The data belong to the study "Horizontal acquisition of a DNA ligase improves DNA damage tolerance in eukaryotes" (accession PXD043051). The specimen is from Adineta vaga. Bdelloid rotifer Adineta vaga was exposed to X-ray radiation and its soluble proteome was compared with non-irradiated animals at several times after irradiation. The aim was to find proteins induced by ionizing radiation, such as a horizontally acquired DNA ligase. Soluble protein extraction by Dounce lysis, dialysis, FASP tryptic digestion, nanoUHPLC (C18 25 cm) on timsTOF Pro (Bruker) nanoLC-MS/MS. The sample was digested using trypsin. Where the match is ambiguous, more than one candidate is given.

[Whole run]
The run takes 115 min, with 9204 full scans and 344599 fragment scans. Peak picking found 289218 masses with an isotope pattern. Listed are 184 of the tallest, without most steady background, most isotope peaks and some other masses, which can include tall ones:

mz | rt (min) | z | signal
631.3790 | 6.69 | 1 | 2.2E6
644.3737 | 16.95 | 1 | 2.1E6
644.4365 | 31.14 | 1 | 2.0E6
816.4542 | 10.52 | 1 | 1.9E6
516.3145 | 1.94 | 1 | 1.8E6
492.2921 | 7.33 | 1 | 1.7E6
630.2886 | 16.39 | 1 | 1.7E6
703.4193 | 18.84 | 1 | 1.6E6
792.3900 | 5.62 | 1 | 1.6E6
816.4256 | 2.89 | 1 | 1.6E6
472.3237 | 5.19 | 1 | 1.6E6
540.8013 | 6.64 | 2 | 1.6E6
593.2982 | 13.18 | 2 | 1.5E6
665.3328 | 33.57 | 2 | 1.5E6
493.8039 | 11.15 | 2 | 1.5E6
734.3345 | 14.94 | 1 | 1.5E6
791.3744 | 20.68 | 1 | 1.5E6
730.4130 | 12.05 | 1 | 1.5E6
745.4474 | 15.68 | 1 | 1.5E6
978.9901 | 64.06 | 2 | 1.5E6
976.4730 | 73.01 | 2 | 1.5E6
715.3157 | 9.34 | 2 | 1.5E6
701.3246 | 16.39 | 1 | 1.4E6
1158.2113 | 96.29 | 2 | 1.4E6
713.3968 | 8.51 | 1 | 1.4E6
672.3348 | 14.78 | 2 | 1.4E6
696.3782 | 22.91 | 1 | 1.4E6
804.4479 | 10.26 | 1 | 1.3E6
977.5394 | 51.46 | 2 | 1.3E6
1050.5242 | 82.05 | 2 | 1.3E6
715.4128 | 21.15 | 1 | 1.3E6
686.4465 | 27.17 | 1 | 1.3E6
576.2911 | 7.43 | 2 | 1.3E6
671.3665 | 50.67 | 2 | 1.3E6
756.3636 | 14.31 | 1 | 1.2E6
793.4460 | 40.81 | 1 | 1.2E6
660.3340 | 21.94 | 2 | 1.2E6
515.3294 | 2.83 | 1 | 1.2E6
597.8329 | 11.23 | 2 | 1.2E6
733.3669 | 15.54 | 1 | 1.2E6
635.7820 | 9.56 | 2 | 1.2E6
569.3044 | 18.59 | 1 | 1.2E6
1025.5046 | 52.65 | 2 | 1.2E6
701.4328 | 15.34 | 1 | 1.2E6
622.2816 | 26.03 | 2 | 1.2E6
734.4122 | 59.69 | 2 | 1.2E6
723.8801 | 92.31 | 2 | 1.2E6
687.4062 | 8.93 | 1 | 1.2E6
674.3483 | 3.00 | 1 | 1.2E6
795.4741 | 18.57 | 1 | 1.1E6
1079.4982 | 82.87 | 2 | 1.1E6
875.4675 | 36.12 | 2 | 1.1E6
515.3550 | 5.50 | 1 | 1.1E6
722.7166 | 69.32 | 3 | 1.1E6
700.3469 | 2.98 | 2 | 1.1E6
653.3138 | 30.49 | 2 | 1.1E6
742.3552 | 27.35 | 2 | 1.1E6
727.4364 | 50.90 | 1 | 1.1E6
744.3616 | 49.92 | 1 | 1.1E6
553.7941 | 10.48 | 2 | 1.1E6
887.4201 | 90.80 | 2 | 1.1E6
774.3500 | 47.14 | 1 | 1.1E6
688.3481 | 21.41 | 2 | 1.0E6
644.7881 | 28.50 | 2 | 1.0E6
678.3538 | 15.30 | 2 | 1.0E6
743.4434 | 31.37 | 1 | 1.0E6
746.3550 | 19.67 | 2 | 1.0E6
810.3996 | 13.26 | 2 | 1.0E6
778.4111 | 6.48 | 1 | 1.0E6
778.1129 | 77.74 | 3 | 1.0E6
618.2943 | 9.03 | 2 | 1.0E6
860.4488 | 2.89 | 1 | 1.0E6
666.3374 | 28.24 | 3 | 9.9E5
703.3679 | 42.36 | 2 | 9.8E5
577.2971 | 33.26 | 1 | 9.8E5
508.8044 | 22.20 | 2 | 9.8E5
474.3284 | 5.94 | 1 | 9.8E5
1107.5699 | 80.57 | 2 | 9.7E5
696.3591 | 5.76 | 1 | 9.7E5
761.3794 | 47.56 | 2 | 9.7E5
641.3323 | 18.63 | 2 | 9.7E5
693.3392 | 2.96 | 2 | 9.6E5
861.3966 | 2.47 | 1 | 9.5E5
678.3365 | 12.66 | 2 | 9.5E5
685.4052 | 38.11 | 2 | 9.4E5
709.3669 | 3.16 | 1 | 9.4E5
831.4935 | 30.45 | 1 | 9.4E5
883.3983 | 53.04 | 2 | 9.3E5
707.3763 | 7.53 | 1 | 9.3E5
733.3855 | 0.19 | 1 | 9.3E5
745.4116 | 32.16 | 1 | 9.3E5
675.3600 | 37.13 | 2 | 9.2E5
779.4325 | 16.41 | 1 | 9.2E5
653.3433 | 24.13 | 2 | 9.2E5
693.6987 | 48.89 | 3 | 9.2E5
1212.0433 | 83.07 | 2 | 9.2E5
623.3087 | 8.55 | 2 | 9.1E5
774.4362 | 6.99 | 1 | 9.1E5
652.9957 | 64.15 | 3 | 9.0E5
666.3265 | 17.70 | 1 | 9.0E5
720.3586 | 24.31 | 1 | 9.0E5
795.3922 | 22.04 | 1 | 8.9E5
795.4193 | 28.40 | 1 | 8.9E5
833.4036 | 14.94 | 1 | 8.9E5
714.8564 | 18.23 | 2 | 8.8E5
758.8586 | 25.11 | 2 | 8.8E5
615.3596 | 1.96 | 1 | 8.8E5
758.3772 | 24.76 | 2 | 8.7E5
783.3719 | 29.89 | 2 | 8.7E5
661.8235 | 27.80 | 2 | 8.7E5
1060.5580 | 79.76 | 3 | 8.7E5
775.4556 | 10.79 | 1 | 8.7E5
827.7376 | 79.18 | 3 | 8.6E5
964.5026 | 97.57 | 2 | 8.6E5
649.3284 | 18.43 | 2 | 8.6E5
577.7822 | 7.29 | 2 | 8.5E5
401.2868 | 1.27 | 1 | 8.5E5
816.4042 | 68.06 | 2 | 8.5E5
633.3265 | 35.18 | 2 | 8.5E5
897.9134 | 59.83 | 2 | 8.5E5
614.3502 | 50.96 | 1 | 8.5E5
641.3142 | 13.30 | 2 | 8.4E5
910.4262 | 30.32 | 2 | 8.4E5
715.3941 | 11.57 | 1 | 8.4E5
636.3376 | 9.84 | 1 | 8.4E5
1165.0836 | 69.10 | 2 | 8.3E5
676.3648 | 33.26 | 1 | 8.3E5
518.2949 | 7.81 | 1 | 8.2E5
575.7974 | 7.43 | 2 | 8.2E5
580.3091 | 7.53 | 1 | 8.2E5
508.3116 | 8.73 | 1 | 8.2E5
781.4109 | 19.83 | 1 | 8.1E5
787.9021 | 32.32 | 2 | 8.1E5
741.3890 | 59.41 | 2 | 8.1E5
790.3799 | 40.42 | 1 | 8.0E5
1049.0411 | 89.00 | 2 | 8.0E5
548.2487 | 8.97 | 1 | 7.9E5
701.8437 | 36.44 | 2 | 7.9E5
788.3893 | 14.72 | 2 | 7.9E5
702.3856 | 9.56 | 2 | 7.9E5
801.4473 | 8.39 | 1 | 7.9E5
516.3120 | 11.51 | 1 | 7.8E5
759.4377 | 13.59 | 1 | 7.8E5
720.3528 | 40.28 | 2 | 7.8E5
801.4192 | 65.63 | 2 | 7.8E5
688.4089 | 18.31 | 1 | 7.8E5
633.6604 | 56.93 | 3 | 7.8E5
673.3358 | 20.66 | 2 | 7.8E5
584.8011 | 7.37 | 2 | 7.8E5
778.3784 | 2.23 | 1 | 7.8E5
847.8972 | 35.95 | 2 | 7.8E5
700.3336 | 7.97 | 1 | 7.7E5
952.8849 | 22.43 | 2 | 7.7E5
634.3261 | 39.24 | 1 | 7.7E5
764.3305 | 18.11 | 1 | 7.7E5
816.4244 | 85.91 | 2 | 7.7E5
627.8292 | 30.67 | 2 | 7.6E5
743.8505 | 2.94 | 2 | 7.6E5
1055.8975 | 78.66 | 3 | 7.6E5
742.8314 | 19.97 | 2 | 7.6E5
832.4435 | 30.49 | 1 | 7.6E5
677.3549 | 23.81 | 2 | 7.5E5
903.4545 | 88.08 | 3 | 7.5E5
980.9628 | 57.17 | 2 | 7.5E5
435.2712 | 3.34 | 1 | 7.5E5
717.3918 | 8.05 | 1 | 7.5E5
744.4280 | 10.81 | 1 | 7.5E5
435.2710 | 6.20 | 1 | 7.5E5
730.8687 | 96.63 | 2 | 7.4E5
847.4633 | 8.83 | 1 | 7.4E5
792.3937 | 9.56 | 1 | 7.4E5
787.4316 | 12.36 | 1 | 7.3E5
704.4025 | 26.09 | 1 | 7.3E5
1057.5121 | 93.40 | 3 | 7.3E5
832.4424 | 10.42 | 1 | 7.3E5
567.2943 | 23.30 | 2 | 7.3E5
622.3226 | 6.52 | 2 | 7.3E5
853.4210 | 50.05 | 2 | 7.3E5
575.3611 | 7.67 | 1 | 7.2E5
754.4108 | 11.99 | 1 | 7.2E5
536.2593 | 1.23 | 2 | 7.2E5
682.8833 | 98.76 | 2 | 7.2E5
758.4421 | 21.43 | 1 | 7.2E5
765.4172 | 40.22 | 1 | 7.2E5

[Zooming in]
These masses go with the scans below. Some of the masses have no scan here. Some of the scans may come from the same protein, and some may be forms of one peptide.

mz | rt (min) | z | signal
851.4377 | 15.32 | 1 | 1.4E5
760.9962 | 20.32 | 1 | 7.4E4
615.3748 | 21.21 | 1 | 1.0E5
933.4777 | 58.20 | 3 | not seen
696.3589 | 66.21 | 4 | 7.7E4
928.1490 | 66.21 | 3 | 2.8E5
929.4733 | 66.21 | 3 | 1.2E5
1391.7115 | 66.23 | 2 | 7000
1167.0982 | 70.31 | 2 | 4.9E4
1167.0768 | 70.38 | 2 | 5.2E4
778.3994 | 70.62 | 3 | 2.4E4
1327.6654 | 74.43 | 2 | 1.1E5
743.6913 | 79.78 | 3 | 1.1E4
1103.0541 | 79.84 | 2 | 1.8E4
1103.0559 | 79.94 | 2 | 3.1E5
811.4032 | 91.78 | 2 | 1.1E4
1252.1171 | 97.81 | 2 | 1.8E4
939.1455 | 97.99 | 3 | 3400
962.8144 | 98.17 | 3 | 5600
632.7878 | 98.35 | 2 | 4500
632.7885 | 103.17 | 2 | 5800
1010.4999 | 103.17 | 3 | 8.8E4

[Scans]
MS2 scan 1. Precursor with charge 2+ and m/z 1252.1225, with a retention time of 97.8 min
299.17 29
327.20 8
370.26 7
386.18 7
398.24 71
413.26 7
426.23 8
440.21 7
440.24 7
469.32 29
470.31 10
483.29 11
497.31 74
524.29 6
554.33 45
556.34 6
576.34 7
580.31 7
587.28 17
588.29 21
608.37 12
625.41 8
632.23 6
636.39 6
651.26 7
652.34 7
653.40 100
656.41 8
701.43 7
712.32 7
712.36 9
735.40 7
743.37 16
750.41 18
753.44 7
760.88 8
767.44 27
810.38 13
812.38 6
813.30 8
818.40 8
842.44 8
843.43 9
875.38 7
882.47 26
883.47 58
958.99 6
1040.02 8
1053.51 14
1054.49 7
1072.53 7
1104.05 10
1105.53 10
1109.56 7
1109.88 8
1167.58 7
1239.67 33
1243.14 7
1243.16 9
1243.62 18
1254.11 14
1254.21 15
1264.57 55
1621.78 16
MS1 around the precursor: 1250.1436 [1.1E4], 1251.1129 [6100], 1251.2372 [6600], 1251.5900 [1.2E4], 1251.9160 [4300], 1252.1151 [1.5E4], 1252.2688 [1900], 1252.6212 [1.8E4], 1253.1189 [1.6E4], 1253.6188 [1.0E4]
Matched peaks:
588.29 y4+
818.40 y6+ +MV
1264.57 y10+
1621.78 y13+ +PFI
1053.51 y18++
398.24 b4+
497.31 b5+ +V
554.33 b6+ +G
653.40 b7+ +V
767.44 b8+ +N
882.47 b9+ +D
1239.67 b12+ +PFI
750.41 b8-NH3+
1109.56 b11-NH3+
1243.14 precursor-H2O++
1243.62 precursor-NH3++
Proposed peptide: GVQIVGVNDPFIPADYMVYMFK (fairly confident)
From: Glyceraldehyde-3-phosphate dehydrogenase (EDS130_LOCUS20354, A0A814G483, Adineta ricciae)

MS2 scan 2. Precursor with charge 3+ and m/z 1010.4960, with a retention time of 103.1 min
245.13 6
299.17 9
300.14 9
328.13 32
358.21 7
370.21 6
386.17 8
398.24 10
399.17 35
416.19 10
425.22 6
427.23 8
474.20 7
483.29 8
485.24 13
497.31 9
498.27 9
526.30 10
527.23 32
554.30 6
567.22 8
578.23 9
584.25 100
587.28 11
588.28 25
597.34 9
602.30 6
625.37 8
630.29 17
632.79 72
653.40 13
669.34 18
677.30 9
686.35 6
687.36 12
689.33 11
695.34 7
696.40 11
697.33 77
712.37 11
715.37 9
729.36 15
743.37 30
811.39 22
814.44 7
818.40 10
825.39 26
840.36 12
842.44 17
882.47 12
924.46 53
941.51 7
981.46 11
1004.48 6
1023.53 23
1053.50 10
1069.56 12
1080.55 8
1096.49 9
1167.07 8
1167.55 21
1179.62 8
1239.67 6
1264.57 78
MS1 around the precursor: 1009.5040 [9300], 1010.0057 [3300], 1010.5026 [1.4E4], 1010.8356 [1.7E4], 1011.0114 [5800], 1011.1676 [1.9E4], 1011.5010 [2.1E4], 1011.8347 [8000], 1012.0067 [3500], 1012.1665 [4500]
Compared with scan 1, the neutral mass is about 526.24 Da heavier. Shared peaks include that scan's y4+, y6+, y10+ and y18++. Shifted by that mass: scan 1's b4+ to 924.46 (b9+ here), b5+ to 1023.53 (b10+ here), b6+ to 1080.55 (b11+ here), b7+ to 1179.62 (b12+ here).
Matched peaks:
425.22 y3+ +MFK
588.28 y4+ +Y
687.36 y5+ +V
818.40 y6+ +M
981.46 y7+ +Y
1096.49 y8+ +D
1264.57 y10+ +PA
632.79 y10++
689.33 y11++ +I
811.39 y13++ +PF
1053.50 y18++
328.13 b3+ +C[Pyro-carbamidomethyl]AL
399.17 b4+ +A
527.23 b5+ +Q
584.25 b6+ +G
924.46 b9+ +VQI
1023.53 b10+ +V
1080.55 b11+ +G
1179.62 b12+ +V
567.22 b6-NH3+
300.14 a3+
245.13 int PF
358.21 int PFI
370.21 int LAQG
386.17 int GVND
398.24 int GVQI
474.20 int NDPF
578.23 int PADYM
677.30 int PADYMV
Proposed peptide: C[Pyro-carbamidomethyl]ALAQGVQIVGVNDPFIPADYMVYMFK (leaning)
From: Glyceraldehyde-3-phosphate dehydrogenase (EDS130_LOCUS20354, A0A814G483, Adineta ricciae), if the peptide is right

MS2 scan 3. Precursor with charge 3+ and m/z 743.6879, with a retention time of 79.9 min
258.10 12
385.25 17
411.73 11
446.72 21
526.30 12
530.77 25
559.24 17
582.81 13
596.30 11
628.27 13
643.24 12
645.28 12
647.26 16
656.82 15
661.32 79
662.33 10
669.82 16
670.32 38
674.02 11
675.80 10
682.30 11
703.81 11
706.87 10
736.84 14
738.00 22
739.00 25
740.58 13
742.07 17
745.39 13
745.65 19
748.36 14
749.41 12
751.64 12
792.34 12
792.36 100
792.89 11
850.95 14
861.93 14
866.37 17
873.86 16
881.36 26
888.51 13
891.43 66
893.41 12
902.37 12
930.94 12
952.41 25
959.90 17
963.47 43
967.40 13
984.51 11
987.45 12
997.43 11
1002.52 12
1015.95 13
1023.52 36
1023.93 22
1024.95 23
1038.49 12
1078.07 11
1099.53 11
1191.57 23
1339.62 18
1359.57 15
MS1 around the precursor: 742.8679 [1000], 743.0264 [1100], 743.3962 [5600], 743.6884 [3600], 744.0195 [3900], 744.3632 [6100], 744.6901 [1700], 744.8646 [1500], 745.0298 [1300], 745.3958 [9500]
Matched peaks:
661.32 y6+
792.36 y7+ +M
891.43 y8+ +V
1038.49 y9+ +F
1015.95 y19++
963.47 b10+
1191.57 b12+ +PM
738.00 precursor-NH3+++
385.25 int VITA
Proposed peptide: VVITAPSADAPMFVMGVNEDK with a potassium ion in place of a proton (+37.956 Da); the site is not settled (tentative)
From: Glyceraldehyde-3-phosphate dehydrogenase (EDS130_LOCUS20354, A0A814G483, Adineta ricciae), if the peptide is right

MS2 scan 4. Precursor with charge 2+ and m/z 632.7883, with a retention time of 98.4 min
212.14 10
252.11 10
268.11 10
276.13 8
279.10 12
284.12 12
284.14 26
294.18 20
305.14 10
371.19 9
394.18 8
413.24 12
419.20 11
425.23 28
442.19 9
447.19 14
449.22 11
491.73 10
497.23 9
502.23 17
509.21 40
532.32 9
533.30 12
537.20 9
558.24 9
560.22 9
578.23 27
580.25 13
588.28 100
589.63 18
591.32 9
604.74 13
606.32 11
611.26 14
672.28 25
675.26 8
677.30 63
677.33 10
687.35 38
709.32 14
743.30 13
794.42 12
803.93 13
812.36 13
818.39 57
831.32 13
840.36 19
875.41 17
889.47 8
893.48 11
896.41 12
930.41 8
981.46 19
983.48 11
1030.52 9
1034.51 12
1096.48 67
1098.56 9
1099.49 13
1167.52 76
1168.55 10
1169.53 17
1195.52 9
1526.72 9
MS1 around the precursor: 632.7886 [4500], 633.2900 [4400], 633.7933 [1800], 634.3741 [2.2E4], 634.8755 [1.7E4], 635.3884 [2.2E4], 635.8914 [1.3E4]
Matched peaks:
294.18 y2+ +FK
425.23 y3+ +M
588.28 y4+ +Y
687.35 y5+ +V
818.39 y6+ +M
981.46 y7+ +Y
1096.48 y8+ +D
1167.52 y9+ +A
284.12 b3+ +PAD
447.19 b4+ +Y
578.23 b5+ +M
677.30 b6+ +V
840.36 b7+ +Y
560.22 b5-H2O+
279.10 int DY
394.18 int YMV
509.21 int DYMV
Proposed peptide: PADYMVYMFK (confident)
From: Glyceraldehyde-3-phosphate dehydrogenase (EDS130_LOCUS20354, A0A814G483, Adineta ricciae)

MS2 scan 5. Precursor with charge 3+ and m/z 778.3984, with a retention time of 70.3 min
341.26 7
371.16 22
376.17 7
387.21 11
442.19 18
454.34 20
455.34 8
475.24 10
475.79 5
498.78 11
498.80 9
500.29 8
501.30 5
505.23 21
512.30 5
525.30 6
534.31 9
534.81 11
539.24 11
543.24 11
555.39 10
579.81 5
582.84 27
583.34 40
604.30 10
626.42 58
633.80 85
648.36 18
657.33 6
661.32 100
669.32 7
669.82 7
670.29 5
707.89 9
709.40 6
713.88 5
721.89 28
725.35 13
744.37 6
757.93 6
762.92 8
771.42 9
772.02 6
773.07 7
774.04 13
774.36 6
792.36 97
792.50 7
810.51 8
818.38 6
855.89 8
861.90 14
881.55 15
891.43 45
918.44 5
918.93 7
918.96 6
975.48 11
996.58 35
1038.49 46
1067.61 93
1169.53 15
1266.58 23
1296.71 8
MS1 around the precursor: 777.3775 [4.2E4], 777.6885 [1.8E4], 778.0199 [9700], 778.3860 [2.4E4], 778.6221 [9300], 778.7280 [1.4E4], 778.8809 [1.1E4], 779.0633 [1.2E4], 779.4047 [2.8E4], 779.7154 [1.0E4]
Matched peaks:
505.23 y4+
604.30 y5+ +V
661.32 y6+ +G
792.36 y7+ +M
891.43 y8+ +V
1038.49 y9+ +F
1169.53 y10+ +M
1266.58 y11+ +P
633.80 y11++
669.32 y12++ +A
341.26 b3+ +K[Methyl]VV
454.34 b4+ +I
555.39 b5+ +T
626.42 b6+ +A
810.51 b8+ +PS
881.55 b9+ +A
996.58 b10+ +D
498.78 b10++
1067.61 b11+ +A
534.31 b11++
582.84 b12++ +P
648.36 b13++ +M
721.89 b14++ +F
771.42 b15++ +V
792.50 b8-H2O+
525.30 b11-H2O++
371.16 int PSAD
376.17 int PMF
442.19 int PSADA
475.24 int PMFV
539.24 int PSADAP
534.81 b11++ iso1
669.82 y12++ iso1
Proposed peptide: K[Methyl]VVITAPSADAPMFVMGVNEDK (fairly confident)
From: Glyceraldehyde-3-phosphate dehydrogenase (EDS130_LOCUS20354, A0A814G483, Adineta ricciae)

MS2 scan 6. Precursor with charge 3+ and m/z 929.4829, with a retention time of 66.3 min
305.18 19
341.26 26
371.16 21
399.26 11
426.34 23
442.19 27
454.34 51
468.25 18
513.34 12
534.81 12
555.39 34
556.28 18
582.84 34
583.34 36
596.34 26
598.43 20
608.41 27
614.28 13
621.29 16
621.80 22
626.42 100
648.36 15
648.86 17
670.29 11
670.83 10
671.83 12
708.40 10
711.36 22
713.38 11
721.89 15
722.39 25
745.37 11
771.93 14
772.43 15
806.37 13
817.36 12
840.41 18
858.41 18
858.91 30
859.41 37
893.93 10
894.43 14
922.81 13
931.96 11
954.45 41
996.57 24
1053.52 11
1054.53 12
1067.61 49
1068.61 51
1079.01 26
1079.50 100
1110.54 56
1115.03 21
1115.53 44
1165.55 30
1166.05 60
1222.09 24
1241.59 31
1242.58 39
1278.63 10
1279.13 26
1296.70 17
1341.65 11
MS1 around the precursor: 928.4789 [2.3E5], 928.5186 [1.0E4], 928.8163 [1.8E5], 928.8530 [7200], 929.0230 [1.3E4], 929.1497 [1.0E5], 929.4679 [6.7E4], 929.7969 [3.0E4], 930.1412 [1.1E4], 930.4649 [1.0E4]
Matched peaks:
305.18 y3+ +TGK
468.25 y4+ +Y
596.34 y5+ +K
711.36 y6+ +D
840.41 y7+ +E
954.45 y8+ +N
1053.52 y9+ +V
1110.54 y10+ +G
1241.59 y11+ +M
621.29 y11++
670.83 y12++ +V
858.41 y15++ +PMF
893.93 y16++ +A
1279.13 y24++
772.43 b15++
922.81 precursor-H2O+++
621.80 y11++ iso1
858.91 y15++ iso1
859.41 y15++ iso2
894.43 y16++ iso1
1054.53 y9+ iso1
1242.58 y11+ iso1
Proposed peptide: KVVITAP[Oxidation]SADAPMFVMGVNEDKYTGK via the M+2 peak (fairly confident)
From: Glyceraldehyde-3-phosphate dehydrogenase (EDS130_LOCUS20354, A0A814G483, Adineta ricciae)

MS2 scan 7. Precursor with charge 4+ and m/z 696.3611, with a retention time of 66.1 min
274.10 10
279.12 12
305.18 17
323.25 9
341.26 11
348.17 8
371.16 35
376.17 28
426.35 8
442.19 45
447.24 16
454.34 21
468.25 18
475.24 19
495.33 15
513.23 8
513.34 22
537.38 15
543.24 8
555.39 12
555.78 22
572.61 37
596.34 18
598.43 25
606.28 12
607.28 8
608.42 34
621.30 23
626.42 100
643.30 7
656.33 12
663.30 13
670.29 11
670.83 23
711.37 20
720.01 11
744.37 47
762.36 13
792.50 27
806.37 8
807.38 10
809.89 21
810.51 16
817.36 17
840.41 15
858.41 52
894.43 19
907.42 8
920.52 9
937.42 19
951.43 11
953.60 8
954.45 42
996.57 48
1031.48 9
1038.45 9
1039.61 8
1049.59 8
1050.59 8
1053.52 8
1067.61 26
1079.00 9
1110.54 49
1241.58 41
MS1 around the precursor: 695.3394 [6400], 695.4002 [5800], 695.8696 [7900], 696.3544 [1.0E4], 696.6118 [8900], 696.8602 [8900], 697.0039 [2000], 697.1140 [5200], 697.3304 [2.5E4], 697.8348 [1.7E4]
Relative to scan 5, this peptide measures about 449.24 Da heavier. The peaks in common include scan 5's b3+, b4+, b5+, b6+, b8+, b10+ and b11+. Shifted by that mass, divided by the ion's charge: that scan's y4+ to 954.45 (y8+ here), y5+ to 1053.52 (y9+ here), y6+ to 1110.54 (y10+ here), y7+ to 1241.58 (y11+ here), y11++ to 858.41 (y15++ here).
Matched peaks:
305.18 y3+ +TGK
468.25 y4+ +Y
596.34 y5+ +K
711.37 y6+ +D
840.41 y7+ +E
954.45 y8+ +N
1053.52 y9+ +V
1110.54 y10+ +G
555.78 y10++
1241.58 y11+ +M
621.30 y11++
670.83 y12++ +V
744.37 y13++ +F
809.89 y14++ +M
858.41 y15++ +P
572.61 y15+++
951.43 y17++ +DA
1079.00 y20++ +PSA
341.26 b3+ +K[Methyl]VV
454.34 b4+ +I
555.39 b5+ +T
626.42 b6+ +A
810.51 b8+ +PS
996.57 b10+ +AD
1067.61 b11+ +A
937.42 y8-NH3+
323.25 b3-H2O+
537.38 b5-H2O+
608.42 b6-H2O+
792.50 b8-H2O+
1049.59 b11-H2O+
1050.59 b11-NH3+
426.35 a4+
598.43 a6+
1039.61 a11+
274.10 int SAD
279.12 int MF
371.16 int PSAD
376.17 int PMF
442.19 int PSADA
475.24 int PMFV
606.28 int PMFVM
663.30 int PMFVMG
Proposed peptide: K[Methyl]VVITAPSADAPMFVMGVNEDKYTGK (fairly confident)
From: Glyceraldehyde-3-phosphate dehydrogenase (EDS130_LOCUS20354, A0A814G483, Adineta ricciae)

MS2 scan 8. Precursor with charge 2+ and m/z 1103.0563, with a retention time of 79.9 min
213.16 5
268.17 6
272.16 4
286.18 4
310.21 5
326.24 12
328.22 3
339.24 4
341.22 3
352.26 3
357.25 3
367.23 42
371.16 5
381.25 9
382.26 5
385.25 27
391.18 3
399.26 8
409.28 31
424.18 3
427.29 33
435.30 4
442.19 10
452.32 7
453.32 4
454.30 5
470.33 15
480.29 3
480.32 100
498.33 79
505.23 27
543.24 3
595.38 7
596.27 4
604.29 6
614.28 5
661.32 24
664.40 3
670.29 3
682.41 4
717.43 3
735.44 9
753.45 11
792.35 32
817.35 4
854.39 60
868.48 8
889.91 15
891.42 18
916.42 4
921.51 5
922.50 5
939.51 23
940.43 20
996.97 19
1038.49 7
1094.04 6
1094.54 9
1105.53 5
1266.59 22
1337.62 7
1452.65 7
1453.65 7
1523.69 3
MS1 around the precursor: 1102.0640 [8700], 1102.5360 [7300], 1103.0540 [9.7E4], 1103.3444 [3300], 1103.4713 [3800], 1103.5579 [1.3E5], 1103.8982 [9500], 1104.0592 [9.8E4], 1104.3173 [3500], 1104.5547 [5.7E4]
Matched peaks: nothing assigned
Proposed peptide: unidentified

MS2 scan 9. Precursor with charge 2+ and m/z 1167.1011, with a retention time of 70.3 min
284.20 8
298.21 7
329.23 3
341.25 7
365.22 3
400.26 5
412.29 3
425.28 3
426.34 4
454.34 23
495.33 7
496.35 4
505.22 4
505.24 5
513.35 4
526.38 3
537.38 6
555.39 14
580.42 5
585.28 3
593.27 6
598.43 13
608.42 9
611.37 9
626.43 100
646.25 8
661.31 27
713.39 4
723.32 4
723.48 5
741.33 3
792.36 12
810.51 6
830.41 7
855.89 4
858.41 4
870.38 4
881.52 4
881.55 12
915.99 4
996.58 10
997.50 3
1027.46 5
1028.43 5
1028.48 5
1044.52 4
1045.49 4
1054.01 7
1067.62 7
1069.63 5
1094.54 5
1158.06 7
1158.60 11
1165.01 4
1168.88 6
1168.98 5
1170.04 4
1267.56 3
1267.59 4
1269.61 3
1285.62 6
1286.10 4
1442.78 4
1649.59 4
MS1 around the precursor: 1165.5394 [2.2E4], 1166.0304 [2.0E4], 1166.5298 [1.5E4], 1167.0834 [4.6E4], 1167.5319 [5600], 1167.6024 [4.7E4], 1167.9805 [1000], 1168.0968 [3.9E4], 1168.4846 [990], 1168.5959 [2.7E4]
Same neutral mass as scan 5, at another charge and at about the same time. Recurring here: scan 5's b6+, b8+, b9+, b10+, b11+, y4+, y6+ and y7+.
Matched peaks:
505.22 y4+
661.31 y6+ +GV
792.36 y7+ +M
341.25 b3+ +K[Methyl]VV
454.34 b4+ +I
555.39 b5+ +T
626.43 b6+ +A
723.48 b7+ +P
810.51 b8+ +S
881.55 b9+ +A
996.58 b10+ +D
1067.62 b11+ +A
1442.78 b14+ +PMF
537.38 b5-H2O+
608.42 b6-H2O+
713.39 b14-NH3++
426.34 a4+
598.43 a6+
1158.60 precursor-NH3++
Proposed peptide: K[Methyl]VVITAPSADAPMFVMGVNEDK (fairly confident)
From: Glyceraldehyde-3-phosphate dehydrogenase (EDS130_LOCUS20354, A0A814G483, Adineta ricciae)

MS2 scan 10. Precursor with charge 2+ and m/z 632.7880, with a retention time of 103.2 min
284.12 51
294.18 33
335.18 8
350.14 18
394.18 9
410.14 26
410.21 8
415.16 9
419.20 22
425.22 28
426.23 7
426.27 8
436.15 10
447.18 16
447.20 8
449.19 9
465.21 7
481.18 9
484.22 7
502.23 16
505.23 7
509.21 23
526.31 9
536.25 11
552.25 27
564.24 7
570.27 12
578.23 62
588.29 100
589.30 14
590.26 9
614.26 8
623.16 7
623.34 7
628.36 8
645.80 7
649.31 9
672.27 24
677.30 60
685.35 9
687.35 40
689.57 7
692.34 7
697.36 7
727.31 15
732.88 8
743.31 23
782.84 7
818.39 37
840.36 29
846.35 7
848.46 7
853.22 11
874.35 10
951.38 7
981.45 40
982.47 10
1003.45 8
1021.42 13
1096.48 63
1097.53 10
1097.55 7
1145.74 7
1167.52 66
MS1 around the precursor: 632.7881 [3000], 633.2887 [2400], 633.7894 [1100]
The same precursor as scan 4, but 5 min later. Recurring here: that scan's y2+, y3+, y4+, y5+, y6+, y7+, y8+ and y9+.
Matched peaks:
294.18 y2+ +FK
425.22 y3+ +M
588.29 y4+ +Y
687.35 y5+ +V
818.39 y6+ +M
981.45 y7+ +Y
1096.48 y8+ +D
1167.52 y9+ +A
284.12 b3+ +PAD
447.18 b4+ +Y
578.23 b5+ +M
677.30 b6+ +V
840.36 b7+ +Y
570.27 y4-H2O+
419.20 a4+
649.31 a6+
350.14 int ADY
394.18 int YMV
410.14 int DYM
481.18 int ADYM
509.21 int DYMV
Proposed peptide: PADYMVYMFK (confident)
From: Glyceraldehyde-3-phosphate dehydrogenase (EDS130_LOCUS20354, A0A814G483, Adineta ricciae)

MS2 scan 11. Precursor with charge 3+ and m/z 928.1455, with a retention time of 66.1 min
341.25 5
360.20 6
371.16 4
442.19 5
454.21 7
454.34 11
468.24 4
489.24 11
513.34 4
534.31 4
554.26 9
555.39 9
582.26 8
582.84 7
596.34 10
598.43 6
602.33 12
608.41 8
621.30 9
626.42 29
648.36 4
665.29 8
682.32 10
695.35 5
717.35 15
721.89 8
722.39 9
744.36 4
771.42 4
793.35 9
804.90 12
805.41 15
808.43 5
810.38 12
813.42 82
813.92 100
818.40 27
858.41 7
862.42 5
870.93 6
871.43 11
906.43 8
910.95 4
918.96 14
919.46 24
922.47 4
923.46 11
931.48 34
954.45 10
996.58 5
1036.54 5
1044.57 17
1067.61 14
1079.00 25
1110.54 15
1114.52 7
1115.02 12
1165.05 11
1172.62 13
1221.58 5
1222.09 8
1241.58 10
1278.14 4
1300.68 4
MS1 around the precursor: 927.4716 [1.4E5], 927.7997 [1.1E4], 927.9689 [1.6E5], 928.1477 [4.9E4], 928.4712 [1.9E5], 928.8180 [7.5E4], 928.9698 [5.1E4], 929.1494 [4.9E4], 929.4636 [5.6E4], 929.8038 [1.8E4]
Same neutral mass as scan 7, at another charge and at about the same time. Shared peaks include scan 7's y5+, y8+, y10+, y11+, y11++, y13++, y15++ and y20++.
Matched peaks:
468.24 y4+
596.34 y5+ +K
954.45 y8+ +NED
1110.54 y10+ +GV
1241.58 y11+ +M
621.30 y11++
744.36 y13++ +FV
858.41 y15++ +PM
1079.00 y20++
1114.52 y21++ +A
1165.05 y22++ +T
1221.58 y23++ +I
341.25 b3+ +K[Methyl]VV
454.34 b4+ +I
555.39 b5+ +T
626.42 b6+ +A
996.58 b10+
1067.61 b11+ +A
534.31 b11++
582.84 b12++ +P
648.36 b13++ +M
721.89 b14++ +F
771.42 b15++ +V
1036.54 b20++
608.41 b6-H2O+
598.43 a6+
922.47 precursor-NH3+++
371.16 int PSAD
442.19 int PSADA
722.39 b14++ iso1
1115.02 y21++ iso1
1222.09 y23++ iso1
Proposed peptide: K[Methyl]VVITAPSADAPMFVMGVNEDKYTGK (leaning)
From: Glyceraldehyde-3-phosphate dehydrogenase (EDS130_LOCUS20354, A0A814G483, Adineta ricciae), if the peptide is right

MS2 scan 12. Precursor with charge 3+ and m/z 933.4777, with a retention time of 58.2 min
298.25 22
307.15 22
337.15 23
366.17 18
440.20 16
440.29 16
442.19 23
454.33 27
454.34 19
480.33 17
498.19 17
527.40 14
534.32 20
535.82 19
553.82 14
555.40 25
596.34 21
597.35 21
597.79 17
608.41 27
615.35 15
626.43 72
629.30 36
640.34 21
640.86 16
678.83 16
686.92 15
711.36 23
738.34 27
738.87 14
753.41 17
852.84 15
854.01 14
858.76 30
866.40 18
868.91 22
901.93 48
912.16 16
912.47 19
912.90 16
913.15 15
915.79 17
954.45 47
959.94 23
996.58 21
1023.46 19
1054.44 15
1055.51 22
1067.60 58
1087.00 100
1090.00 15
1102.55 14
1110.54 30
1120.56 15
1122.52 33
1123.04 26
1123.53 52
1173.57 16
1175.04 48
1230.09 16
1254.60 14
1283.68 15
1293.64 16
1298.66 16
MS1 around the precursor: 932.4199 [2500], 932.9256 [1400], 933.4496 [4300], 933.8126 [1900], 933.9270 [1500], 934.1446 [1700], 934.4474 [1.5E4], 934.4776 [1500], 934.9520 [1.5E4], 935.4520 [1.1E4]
Matched peaks:
596.34 y5+
711.36 y6+ +D
954.45 y8+ +NE
1110.54 y10+ +GV
629.30 y11++ +M[Oxidation]
678.83 y12++ +V
866.40 y15++ +PMF
901.93 y16++ +A
1087.00 y20++
1122.52 y21++ +A
454.34 b4+
555.40 b5+ +T
626.43 b6+ +A
996.58 b10+
1067.60 b11+ +A
534.32 b11++
608.41 b6-H2O+
Proposed peptide: K[Methyl]VVITAPSADAPMFVM[Oxidation]GVNEDKYTGK (doubtful)
From: Glyceraldehyde-3-phosphate dehydrogenase (EDS130_LOCUS20354, A0A814G483, Adineta ricciae), if the peptide is right

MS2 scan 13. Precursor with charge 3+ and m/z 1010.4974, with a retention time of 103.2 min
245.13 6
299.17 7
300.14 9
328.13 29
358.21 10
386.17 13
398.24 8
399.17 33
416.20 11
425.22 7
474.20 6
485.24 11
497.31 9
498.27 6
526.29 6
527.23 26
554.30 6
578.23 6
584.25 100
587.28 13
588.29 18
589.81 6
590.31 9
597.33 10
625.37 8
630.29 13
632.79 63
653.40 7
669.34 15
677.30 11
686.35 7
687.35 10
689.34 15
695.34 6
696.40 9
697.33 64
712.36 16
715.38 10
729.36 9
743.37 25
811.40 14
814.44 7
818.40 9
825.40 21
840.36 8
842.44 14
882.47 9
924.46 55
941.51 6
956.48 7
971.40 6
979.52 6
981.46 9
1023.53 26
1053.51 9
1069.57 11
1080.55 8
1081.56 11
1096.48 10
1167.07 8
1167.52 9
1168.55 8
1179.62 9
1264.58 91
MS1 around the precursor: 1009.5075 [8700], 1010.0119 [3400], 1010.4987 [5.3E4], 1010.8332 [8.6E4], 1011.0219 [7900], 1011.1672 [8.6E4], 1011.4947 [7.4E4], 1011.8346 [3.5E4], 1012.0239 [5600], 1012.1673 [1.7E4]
Against scan 1, the neutral mass is about 526.24 Da heavier. The peaks in common include scan 1's y4+, y6+, y10+ and y18++. Shifted by that mass: that scan's b4+ to 924.46 (b9+ here), b5+ to 1023.53 (b10+ here), b6+ to 1080.55 (b11+ here), b7+ to 1179.62 (b12+ here).
Matched peaks:
425.22 y3+ +MFK
588.29 y4+ +Y
687.35 y5+ +V
818.40 y6+ +M
981.46 y7+ +Y
1096.48 y8+ +D
1167.52 y9+ +A
1264.58 y10+ +P
632.79 y10++
689.34 y11++ +I
811.40 y13++ +PF
1053.51 y18++
328.13 b3+ +C[Pyro-carbamidomethyl]AL
399.17 b4+ +A
527.23 b5+ +Q
584.25 b6+ +G
924.46 b9+ +VQI
1023.53 b10+ +V
1080.55 b11+ +G
1179.62 b12+ +V
300.14 a3+
245.13 int PF
358.21 int PFI
386.17 int GVND
398.24 int GVQI
474.20 int NDPF
578.23 int PADYM
677.30 int PADYMV
1081.56 b11+ iso1
Proposed peptide: C[Pyro-carbamidomethyl]ALAQGVQIVGVNDPFIPADYMVYMFK (leaning)
From: Glyceraldehyde-3-phosphate dehydrogenase (EDS130_LOCUS20354, A0A814G483, Adineta ricciae), if the peptide is right

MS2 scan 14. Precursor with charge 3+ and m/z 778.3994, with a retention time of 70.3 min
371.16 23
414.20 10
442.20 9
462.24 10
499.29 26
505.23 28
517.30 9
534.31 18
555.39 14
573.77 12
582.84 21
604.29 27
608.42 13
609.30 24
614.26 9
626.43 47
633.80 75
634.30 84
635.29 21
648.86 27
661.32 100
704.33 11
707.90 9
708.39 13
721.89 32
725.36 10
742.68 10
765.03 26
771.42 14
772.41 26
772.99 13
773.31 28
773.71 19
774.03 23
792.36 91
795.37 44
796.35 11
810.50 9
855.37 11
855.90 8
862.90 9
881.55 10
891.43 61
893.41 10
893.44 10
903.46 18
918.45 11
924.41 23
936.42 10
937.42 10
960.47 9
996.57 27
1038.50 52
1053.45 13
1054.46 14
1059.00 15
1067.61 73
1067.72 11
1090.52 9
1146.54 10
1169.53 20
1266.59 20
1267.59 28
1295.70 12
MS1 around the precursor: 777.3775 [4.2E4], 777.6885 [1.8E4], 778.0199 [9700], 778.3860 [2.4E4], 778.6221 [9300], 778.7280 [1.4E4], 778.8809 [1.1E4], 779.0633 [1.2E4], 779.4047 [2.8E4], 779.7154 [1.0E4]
Same precursor as scan 5 and at about the same time. Recurring here: scan 5's y5+, y6+, y7+, y8+, y9+, y10+, y11+ and y11++.
Matched peaks:
505.23 y4+
604.29 y5+ +V
661.32 y6+ +G
792.36 y7+ +M
891.43 y8+ +V
1038.50 y9+ +F
1169.53 y10+ +M
1266.59 y11+ +P
633.80 y11++
555.39 b5+
626.43 b6+ +A
810.50 b8+ +PS
881.55 b9+ +A
996.57 b10+ +D
1067.61 b11+ +A
534.31 b11++
582.84 b12++ +P
1295.70 b13+ +M
721.89 b14++ +F
771.42 b15++ +V
608.42 b6-H2O+
772.41 precursor-H2O+++
371.16 int PSAD
442.20 int PSADA
634.30 y11++ iso1
1267.59 y11+ iso1
Proposed peptide: K[Methyl]VVITAPSADAPMFVMGVNEDK (fairly confident)
From: Glyceraldehyde-3-phosphate dehydrogenase (EDS130_LOCUS20354, A0A814G483, Adineta ricciae)

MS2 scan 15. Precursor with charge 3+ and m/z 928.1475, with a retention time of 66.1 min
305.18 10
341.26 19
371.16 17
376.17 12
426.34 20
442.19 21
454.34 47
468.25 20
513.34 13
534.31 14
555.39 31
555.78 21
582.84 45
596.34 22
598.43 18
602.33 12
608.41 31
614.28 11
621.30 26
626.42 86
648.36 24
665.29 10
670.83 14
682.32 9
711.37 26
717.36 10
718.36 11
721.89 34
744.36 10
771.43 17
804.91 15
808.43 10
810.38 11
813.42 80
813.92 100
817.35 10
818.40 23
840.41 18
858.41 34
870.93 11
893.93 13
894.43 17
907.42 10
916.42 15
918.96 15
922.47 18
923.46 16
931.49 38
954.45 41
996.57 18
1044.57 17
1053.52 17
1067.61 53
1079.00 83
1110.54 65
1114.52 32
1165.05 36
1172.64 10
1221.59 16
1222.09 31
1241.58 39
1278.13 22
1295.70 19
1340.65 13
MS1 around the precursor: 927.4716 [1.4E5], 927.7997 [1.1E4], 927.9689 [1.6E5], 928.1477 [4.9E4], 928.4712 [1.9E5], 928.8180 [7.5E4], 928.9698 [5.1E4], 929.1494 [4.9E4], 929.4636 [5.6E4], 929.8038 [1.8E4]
Same neutral mass as scan 7, at another charge and at about the same time. Shared peaks include scan 7's y10+, y10++, y11+, y11++, y12++, y13++, y15++ and y20++.
Matched peaks:
305.18 y3+ +TGK
468.25 y4+ +Y
596.34 y5+ +K
711.37 y6+ +D
840.41 y7+ +E
954.45 y8+ +N
1053.52 y9+ +V
1110.54 y10+ +G
555.78 y10++
1241.58 y11+ +M
621.30 y11++
1340.65 y12+ +V
670.83 y12++
744.36 y13++ +F
858.41 y15++ +PM
893.93 y16++ +A
1079.00 y20++
1114.52 y21++ +A
1165.05 y22++ +T
1221.59 y23++ +I
341.26 b3+ +K[Methyl]VV
454.34 b4+ +I
555.39 b5+ +T
626.42 b6+ +A
996.57 b10+
1067.61 b11+ +A
534.31 b11++
582.84 b12++ +P
1295.70 b13+ +M
648.36 b13++
721.89 b14++ +F
771.43 b15++ +V
608.41 b6-H2O+
426.34 a4+
598.43 a6+
922.47 precursor-NH3+++
371.16 int PSAD
376.17 int PMF
442.19 int PSADA
894.43 y16++ iso1
1222.09 y23++ iso1
Proposed peptide: K[Methyl]VVITAPSADAPMFVMGVNEDKYTGK (leaning)
From: Glyceraldehyde-3-phosphate dehydrogenase (EDS130_LOCUS20354, A0A814G483, Adineta ricciae), if the peptide is right

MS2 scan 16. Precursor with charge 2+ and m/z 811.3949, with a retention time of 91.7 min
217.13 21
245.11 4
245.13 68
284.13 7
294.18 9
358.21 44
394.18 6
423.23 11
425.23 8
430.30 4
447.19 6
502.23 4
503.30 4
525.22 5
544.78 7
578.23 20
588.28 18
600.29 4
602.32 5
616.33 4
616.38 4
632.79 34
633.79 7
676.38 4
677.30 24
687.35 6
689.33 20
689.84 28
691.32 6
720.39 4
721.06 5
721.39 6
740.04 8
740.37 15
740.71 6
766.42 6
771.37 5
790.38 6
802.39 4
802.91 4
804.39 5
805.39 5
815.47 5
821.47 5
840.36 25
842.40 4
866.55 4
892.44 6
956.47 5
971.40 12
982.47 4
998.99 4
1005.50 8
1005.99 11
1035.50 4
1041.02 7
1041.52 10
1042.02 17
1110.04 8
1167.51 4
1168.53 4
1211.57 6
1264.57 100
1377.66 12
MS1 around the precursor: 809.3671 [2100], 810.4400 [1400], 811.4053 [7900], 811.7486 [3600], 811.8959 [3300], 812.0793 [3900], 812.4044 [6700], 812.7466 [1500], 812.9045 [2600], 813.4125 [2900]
Compared with scan 4, the neutral mass is about 357.21 Da heavier. The peaks in common include that scan's y2+, y3+, y4+, y5+ and y9+. Shifted by that mass: scan 4's b4+ to 804.39 (b7+ here).
Matched peaks:
294.18 y2+ +FK
425.23 y3+ +M
588.28 y4+ +Y
687.35 y5+ +V
1167.51 y9+
1264.57 y10+ +P
632.79 y10++
1377.66 y11+ +I
689.33 y11++
245.13 b2+ +PF
358.21 b3+ +I
804.39 b7+
217.13 a2+
802.39 precursor-H2O++
394.18 int YMV
447.19 int PADY
525.22 int MVYM
578.23 int PADYM
677.30 int PADYMV
689.84 y11++ iso1
805.39 b7+ iso1
Proposed peptide: PFIPADYMVYMFK (confident)
From: Glyceraldehyde-3-phosphate dehydrogenase (EDS130_LOCUS20354, A0A814G483, Adineta ricciae)

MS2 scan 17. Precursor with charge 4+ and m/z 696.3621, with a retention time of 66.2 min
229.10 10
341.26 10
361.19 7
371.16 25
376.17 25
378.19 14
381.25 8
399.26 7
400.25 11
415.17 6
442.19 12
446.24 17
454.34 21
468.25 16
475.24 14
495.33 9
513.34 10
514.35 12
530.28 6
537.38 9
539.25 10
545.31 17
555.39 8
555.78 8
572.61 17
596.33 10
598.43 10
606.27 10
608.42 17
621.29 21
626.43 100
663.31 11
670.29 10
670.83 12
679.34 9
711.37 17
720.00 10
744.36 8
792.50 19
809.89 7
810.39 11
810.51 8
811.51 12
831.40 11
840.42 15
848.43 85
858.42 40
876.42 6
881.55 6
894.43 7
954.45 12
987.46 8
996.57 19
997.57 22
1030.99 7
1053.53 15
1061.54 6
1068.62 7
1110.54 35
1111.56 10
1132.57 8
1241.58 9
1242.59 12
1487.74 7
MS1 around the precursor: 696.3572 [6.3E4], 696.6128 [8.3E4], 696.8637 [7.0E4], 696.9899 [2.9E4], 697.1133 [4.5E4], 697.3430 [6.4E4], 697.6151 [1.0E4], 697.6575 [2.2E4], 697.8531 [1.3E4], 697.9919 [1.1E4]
The same precursor as scan 7 and at about the same time. The peaks in common include that scan's y10++, y11+, y11++, y12++, y13++, y14++, y15++ and y15+++.
Matched peaks:
468.25 y4+
596.33 y5+ +K
711.37 y6+ +D
840.42 y7+ +E
954.45 y8+ +N
1053.53 y9+ +V
1110.54 y10+ +G
555.78 y10++
1241.58 y11+ +M
621.29 y11++
670.83 y12++ +V
1487.74 y13+ +F
744.36 y13++
809.89 y14++ +M
858.42 y15++ +P
572.61 y15+++
341.26 b3+ +K[Methyl]VV
454.34 b4+ +I
555.39 b5+ +T
626.43 b6+ +A
810.51 b8+ +PS
881.55 b9+ +A
996.57 b10+ +D
537.38 b5-H2O+
608.42 b6-H2O+
792.50 b8-H2O+
598.43 a6+
229.10 int PM
371.16 int PSAD
376.17 int PMF
378.19 int MFV
415.17 int DAPM
442.19 int PSADA
475.24 int PMFV
539.25 int PSADAP
810.39 y14++ iso1
997.57 b10+ iso1
1242.59 y11+ iso1
Proposed peptide: K[Methyl]VVITAPSADAPMFVMGVNEDKYTGK (fairly confident)
From: Glyceraldehyde-3-phosphate dehydrogenase (EDS130_LOCUS20354, A0A814G483, Adineta ricciae)

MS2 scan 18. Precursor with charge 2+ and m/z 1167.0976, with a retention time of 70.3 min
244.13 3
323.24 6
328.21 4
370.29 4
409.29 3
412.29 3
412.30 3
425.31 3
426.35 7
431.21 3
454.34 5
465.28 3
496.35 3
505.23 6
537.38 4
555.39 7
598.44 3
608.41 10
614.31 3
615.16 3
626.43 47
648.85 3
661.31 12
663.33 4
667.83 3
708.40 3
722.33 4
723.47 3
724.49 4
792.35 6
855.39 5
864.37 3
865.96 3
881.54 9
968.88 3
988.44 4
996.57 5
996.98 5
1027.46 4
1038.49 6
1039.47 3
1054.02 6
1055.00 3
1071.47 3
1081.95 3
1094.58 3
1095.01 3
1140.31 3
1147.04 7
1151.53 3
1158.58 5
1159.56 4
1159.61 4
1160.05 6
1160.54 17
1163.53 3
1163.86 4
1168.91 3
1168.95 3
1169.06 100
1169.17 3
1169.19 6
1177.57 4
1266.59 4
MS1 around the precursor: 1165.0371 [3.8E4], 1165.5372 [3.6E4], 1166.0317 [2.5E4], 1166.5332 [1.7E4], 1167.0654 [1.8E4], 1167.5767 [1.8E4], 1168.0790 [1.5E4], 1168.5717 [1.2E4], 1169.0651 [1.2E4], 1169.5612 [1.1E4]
Same neutral mass as scan 14, at another charge and at about the same time. Recurring here: scan 14's b6+, b9+, b10+, y4+, y6+, y7+, y9+ and y11+.
Matched peaks:
505.23 y4+
661.31 y6+ +GV
792.35 y7+ +M
1038.49 y9+ +FV
1266.59 y11+ +PM
996.98 y19++
454.34 b4+
555.39 b5+ +T
626.43 b6+ +A
723.47 b7+ +P
881.54 b9+ +SA
996.57 b10+ +D
244.13 y2-H2O+
1151.53 y10-H2O+
323.24 b3-H2O+
537.38 b5-H2O+
608.41 b6-H2O+
1158.58 precursor-NH3++
Proposed peptide: K[Methyl]VVITAPSADAPMFVMGVNEDK (fairly confident)
From: Glyceraldehyde-3-phosphate dehydrogenase (EDS130_LOCUS20354, A0A814G483, Adineta ricciae)

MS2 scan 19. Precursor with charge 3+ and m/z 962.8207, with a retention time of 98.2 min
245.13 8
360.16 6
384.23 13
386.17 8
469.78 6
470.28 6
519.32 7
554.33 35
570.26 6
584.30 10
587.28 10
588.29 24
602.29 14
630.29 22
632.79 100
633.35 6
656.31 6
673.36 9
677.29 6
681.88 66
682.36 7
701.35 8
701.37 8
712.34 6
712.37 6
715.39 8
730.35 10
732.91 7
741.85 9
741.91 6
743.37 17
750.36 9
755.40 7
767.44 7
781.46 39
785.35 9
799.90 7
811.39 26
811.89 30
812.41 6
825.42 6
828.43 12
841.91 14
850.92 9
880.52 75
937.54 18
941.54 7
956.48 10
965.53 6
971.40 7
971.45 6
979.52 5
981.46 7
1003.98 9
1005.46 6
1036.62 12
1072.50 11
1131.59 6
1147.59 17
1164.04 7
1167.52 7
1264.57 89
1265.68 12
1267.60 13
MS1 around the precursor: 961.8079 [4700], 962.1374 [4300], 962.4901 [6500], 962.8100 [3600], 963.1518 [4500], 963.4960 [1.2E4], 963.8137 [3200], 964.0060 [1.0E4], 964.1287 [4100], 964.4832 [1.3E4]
Compared with scan 1, this peptide measures about 383.21 Da heavier. Shared peaks include scan 1's y4+ and y10+. Shifted by that mass: scan 1's b4+ to 781.46 (b8+ here), b5+ to 880.52 (b9+ here), b6+ to 937.54 (b10+ here), b7+ to 1036.62 (b11+ here), b9+ to 1265.68 (b13+ here).
Matched peaks:
588.29 y4+
981.46 y7+ +YMV
1167.52 y9+ +AD
1264.57 y10+ +P
632.79 y10++
811.39 y13++ +PFI
1003.98 y17++
384.23 b4+
781.46 b8+
880.52 b9+ +V
937.54 b10+ +G
1036.62 b11+ +V
1265.68 b13+ +ND
245.13 int PF
360.16 int DPF
386.17 int GVND
811.89 y13++ iso1
Proposed peptide: ALAQGVQIVGVNDPFIPADYMVYMFK (fairly confident)
From: Glyceraldehyde-3-phosphate dehydrogenase (EDS130_LOCUS20354, A0A814G483, Adineta ricciae)

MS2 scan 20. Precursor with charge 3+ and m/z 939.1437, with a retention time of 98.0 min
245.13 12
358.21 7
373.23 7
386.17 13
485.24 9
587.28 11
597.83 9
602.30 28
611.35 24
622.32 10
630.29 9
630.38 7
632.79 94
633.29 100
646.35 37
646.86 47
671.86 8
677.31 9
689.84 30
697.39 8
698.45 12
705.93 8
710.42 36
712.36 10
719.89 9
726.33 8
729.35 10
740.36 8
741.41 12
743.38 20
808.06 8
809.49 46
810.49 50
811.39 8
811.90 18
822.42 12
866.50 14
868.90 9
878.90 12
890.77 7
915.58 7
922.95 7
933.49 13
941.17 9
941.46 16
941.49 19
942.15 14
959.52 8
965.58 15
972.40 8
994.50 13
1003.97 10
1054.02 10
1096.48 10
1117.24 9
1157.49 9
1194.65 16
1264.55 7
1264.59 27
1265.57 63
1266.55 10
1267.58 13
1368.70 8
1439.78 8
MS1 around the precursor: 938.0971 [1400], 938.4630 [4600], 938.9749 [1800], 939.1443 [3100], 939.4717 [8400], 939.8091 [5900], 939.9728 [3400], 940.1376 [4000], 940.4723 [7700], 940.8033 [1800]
Against scan 19, this peptide measures about 71.03 Da lighter. Shared peaks include that scan's y10+, y10++, y13++ and y17++. Moved by the same mass: that scan's b8+ to 710.42 (b7+ here), b9+ to 809.49 (b8+ here), b10+ to 866.50 (b9+ here), b11+ to 965.58 (b10+ here), b13+ to 1194.65 (b12+ here).
Matched peaks:
1096.48 y8+
1264.59 y10+ +PA
632.79 y10++
811.39 y13++ +PFI
868.90 y14++ +D
1003.97 y17++ +GVN
710.42 b7+
809.49 b8+ +V
866.50 b9+ +G
965.58 b10+ +V
1194.65 b12+ +ND
358.21 int PFI
386.17 int GVND
633.29 y10++ iso1
Proposed peptide: LAQGVQIVGVNDPFIPADYMVYMFK (fairly confident)
From: Glyceraldehyde-3-phosphate dehydrogenase (EDS130_LOCUS20354, A0A814G483, Adineta ricciae)

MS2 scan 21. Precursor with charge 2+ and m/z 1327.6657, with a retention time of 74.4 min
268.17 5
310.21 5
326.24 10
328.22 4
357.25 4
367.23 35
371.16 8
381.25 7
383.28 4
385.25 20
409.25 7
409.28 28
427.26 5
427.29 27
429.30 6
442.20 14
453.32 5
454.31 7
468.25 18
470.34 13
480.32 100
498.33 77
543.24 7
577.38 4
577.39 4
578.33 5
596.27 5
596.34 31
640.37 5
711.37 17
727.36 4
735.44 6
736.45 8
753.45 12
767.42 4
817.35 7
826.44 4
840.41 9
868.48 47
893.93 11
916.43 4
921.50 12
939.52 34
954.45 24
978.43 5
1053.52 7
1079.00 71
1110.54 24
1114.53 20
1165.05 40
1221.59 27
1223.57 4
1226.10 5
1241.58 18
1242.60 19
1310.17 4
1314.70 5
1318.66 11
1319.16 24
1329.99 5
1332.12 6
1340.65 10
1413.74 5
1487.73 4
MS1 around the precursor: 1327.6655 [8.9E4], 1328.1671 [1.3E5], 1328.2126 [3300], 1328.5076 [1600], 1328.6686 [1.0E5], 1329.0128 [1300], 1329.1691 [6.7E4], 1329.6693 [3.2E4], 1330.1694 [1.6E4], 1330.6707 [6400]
Matched peaks: nothing assigned
Proposed peptide: not identified

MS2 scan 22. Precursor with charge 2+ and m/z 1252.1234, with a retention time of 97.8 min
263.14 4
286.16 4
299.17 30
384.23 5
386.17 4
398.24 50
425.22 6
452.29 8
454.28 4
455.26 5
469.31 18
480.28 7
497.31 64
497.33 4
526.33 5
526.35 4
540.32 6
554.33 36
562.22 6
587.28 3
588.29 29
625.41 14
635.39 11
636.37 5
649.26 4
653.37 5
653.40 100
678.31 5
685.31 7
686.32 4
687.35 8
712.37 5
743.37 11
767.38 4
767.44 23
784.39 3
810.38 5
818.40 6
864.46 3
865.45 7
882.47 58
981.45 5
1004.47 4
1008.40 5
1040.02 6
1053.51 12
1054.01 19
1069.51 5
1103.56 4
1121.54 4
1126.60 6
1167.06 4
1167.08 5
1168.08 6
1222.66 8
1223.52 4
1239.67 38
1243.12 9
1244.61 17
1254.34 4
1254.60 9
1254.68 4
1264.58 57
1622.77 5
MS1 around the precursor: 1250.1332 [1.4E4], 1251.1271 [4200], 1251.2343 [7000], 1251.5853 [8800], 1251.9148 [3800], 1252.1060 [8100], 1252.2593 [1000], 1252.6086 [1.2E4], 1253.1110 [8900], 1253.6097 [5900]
Same precursor as scan 1 and at about the same time. The peaks in common include scan 1's b7+, b8+, b9+, b12+, y4+, y6+, y10+ and y18++.
Matched peaks:
425.22 y3+ +MFK
588.29 y4+ +Y
687.35 y5+ +V
818.40 y6+ +M
981.45 y7+ +Y
1264.58 y10+ +PAD
1053.51 y18++
398.24 b4+
497.31 b5+ +V
554.33 b6+ +G
653.40 b7+ +V
767.44 b8+ +N
882.47 b9+ +D
1126.60 b11+ +PF
1239.67 b12+ +I
480.28 b5-NH3+
635.39 b7-H2O+
636.37 b7-NH3+
864.46 b9-H2O+
865.45 b9-NH3+
1222.66 b12-NH3+
469.31 a5+
526.33 a6+
1243.12 precursor-H2O++
263.14 int VY
386.17 int GVND
1054.01 y18++ iso1
Proposed peptide: GVQIVGVNDPFIPADYMVYMFK (confident)
From: Glyceraldehyde-3-phosphate dehydrogenase (EDS130_LOCUS20354, A0A814G483, Adineta ricciae)

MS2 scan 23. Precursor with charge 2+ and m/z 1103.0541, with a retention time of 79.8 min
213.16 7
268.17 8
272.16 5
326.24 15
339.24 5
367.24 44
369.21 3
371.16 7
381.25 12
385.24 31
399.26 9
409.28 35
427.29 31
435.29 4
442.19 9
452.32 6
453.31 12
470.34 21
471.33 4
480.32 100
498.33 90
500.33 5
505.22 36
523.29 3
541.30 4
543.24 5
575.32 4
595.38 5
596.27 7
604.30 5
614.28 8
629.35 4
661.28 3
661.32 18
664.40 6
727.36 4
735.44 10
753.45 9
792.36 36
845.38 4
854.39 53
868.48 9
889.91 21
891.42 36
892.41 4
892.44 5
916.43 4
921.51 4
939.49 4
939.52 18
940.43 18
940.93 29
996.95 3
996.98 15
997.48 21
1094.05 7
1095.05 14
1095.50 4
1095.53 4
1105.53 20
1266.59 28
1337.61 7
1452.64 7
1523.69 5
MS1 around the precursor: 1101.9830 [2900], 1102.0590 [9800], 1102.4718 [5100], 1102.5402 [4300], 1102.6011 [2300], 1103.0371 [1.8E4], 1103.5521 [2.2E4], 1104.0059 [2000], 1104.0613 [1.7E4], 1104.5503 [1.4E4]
Matched peaks: nothing assigned
Proposed peptide: none found

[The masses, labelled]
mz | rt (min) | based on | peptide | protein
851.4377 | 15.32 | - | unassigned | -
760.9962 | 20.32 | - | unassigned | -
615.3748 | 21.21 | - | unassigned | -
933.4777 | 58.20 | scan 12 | K[Methyl]VVITAPSADAPMFVM[Oxidation]GVNEDKYTGK (only a guess) | Glyceraldehyde-3-phosphate dehydrogenase (A0A814G483), if the peptide is right
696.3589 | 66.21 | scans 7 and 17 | K[Methyl]VVITAPSADAPMFVMGVNEDKYTGK | Glyceraldehyde-3-phosphate dehydrogenase (A0A814G483)
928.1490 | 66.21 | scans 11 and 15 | K[Methyl]VVITAPSADAPMFVMGVNEDKYTGK (uncertain) | Glyceraldehyde-3-phosphate dehydrogenase (A0A814G483), if the peptide is right
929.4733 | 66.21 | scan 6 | KVVITAP[Oxidation]SADAPMFVMGVNEDKYTGK via the M+2 peak | Glyceraldehyde-3-phosphate dehydrogenase (A0A814G483)
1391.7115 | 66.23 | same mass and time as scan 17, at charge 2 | K[Methyl]VVITAPSADAPMFVMGVNEDKYTGK | Glyceraldehyde-3-phosphate dehydrogenase (A0A814G483)
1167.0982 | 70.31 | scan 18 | K[Methyl]VVITAPSADAPMFVMGVNEDK | Glyceraldehyde-3-phosphate dehydrogenase (A0A814G483)
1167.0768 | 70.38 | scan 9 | K[Methyl]VVITAPSADAPMFVMGVNEDK | Glyceraldehyde-3-phosphate dehydrogenase (A0A814G483)
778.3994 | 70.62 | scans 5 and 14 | K[Methyl]VVITAPSADAPMFVMGVNEDK | Glyceraldehyde-3-phosphate dehydrogenase (A0A814G483)
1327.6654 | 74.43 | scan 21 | unassigned | -
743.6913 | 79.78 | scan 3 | VVITAPSADAPMFVMGVNEDK + a potassium ion in place of a proton (+37.956 Da) (site open) (only a guess) | Glyceraldehyde-3-phosphate dehydrogenase (A0A814G483), if the peptide is right
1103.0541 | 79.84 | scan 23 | unassigned | -
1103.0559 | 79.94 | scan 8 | unassigned | -
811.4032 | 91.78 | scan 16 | PFIPADYMVYMFK | Glyceraldehyde-3-phosphate dehydrogenase (A0A814G483)
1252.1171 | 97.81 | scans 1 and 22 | GVQIVGVNDPFIPADYMVYMFK | Glyceraldehyde-3-phosphate dehydrogenase (A0A814G483)
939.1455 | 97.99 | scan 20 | LAQGVQIVGVNDPFIPADYMVYMFK | Glyceraldehyde-3-phosphate dehydrogenase (A0A814G483)
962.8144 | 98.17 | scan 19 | ALAQGVQIVGVNDPFIPADYMVYMFK | Glyceraldehyde-3-phosphate dehydrogenase (A0A814G483)
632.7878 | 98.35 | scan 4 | PADYMVYMFK | Glyceraldehyde-3-phosphate dehydrogenase (A0A814G483)
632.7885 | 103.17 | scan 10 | PADYMVYMFK | Glyceraldehyde-3-phosphate dehydrogenase (A0A814G483)
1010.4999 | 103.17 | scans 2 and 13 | C[Pyro-carbamidomethyl]ALAQGVQIVGVNDPFIPADYMVYMFK (uncertain) | Glyceraldehyde-3-phosphate dehydrogenase (A0A814G483), if the peptide is right

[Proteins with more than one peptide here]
- Scans 1, 4, 5, 6, 7, 9, 10, 14, 16, 17, 18, 19, 20 and 22: 7 peptides of Glyceraldehyde-3-phosphate dehydrogenase (EDS130_LOCUS20354, A0A814G483, Adineta ricciae). These scans cover residues 24-49 and 119-144 of its 339 residues. Scans 2, 3, 11, 12, 13 and 15 may belong here too.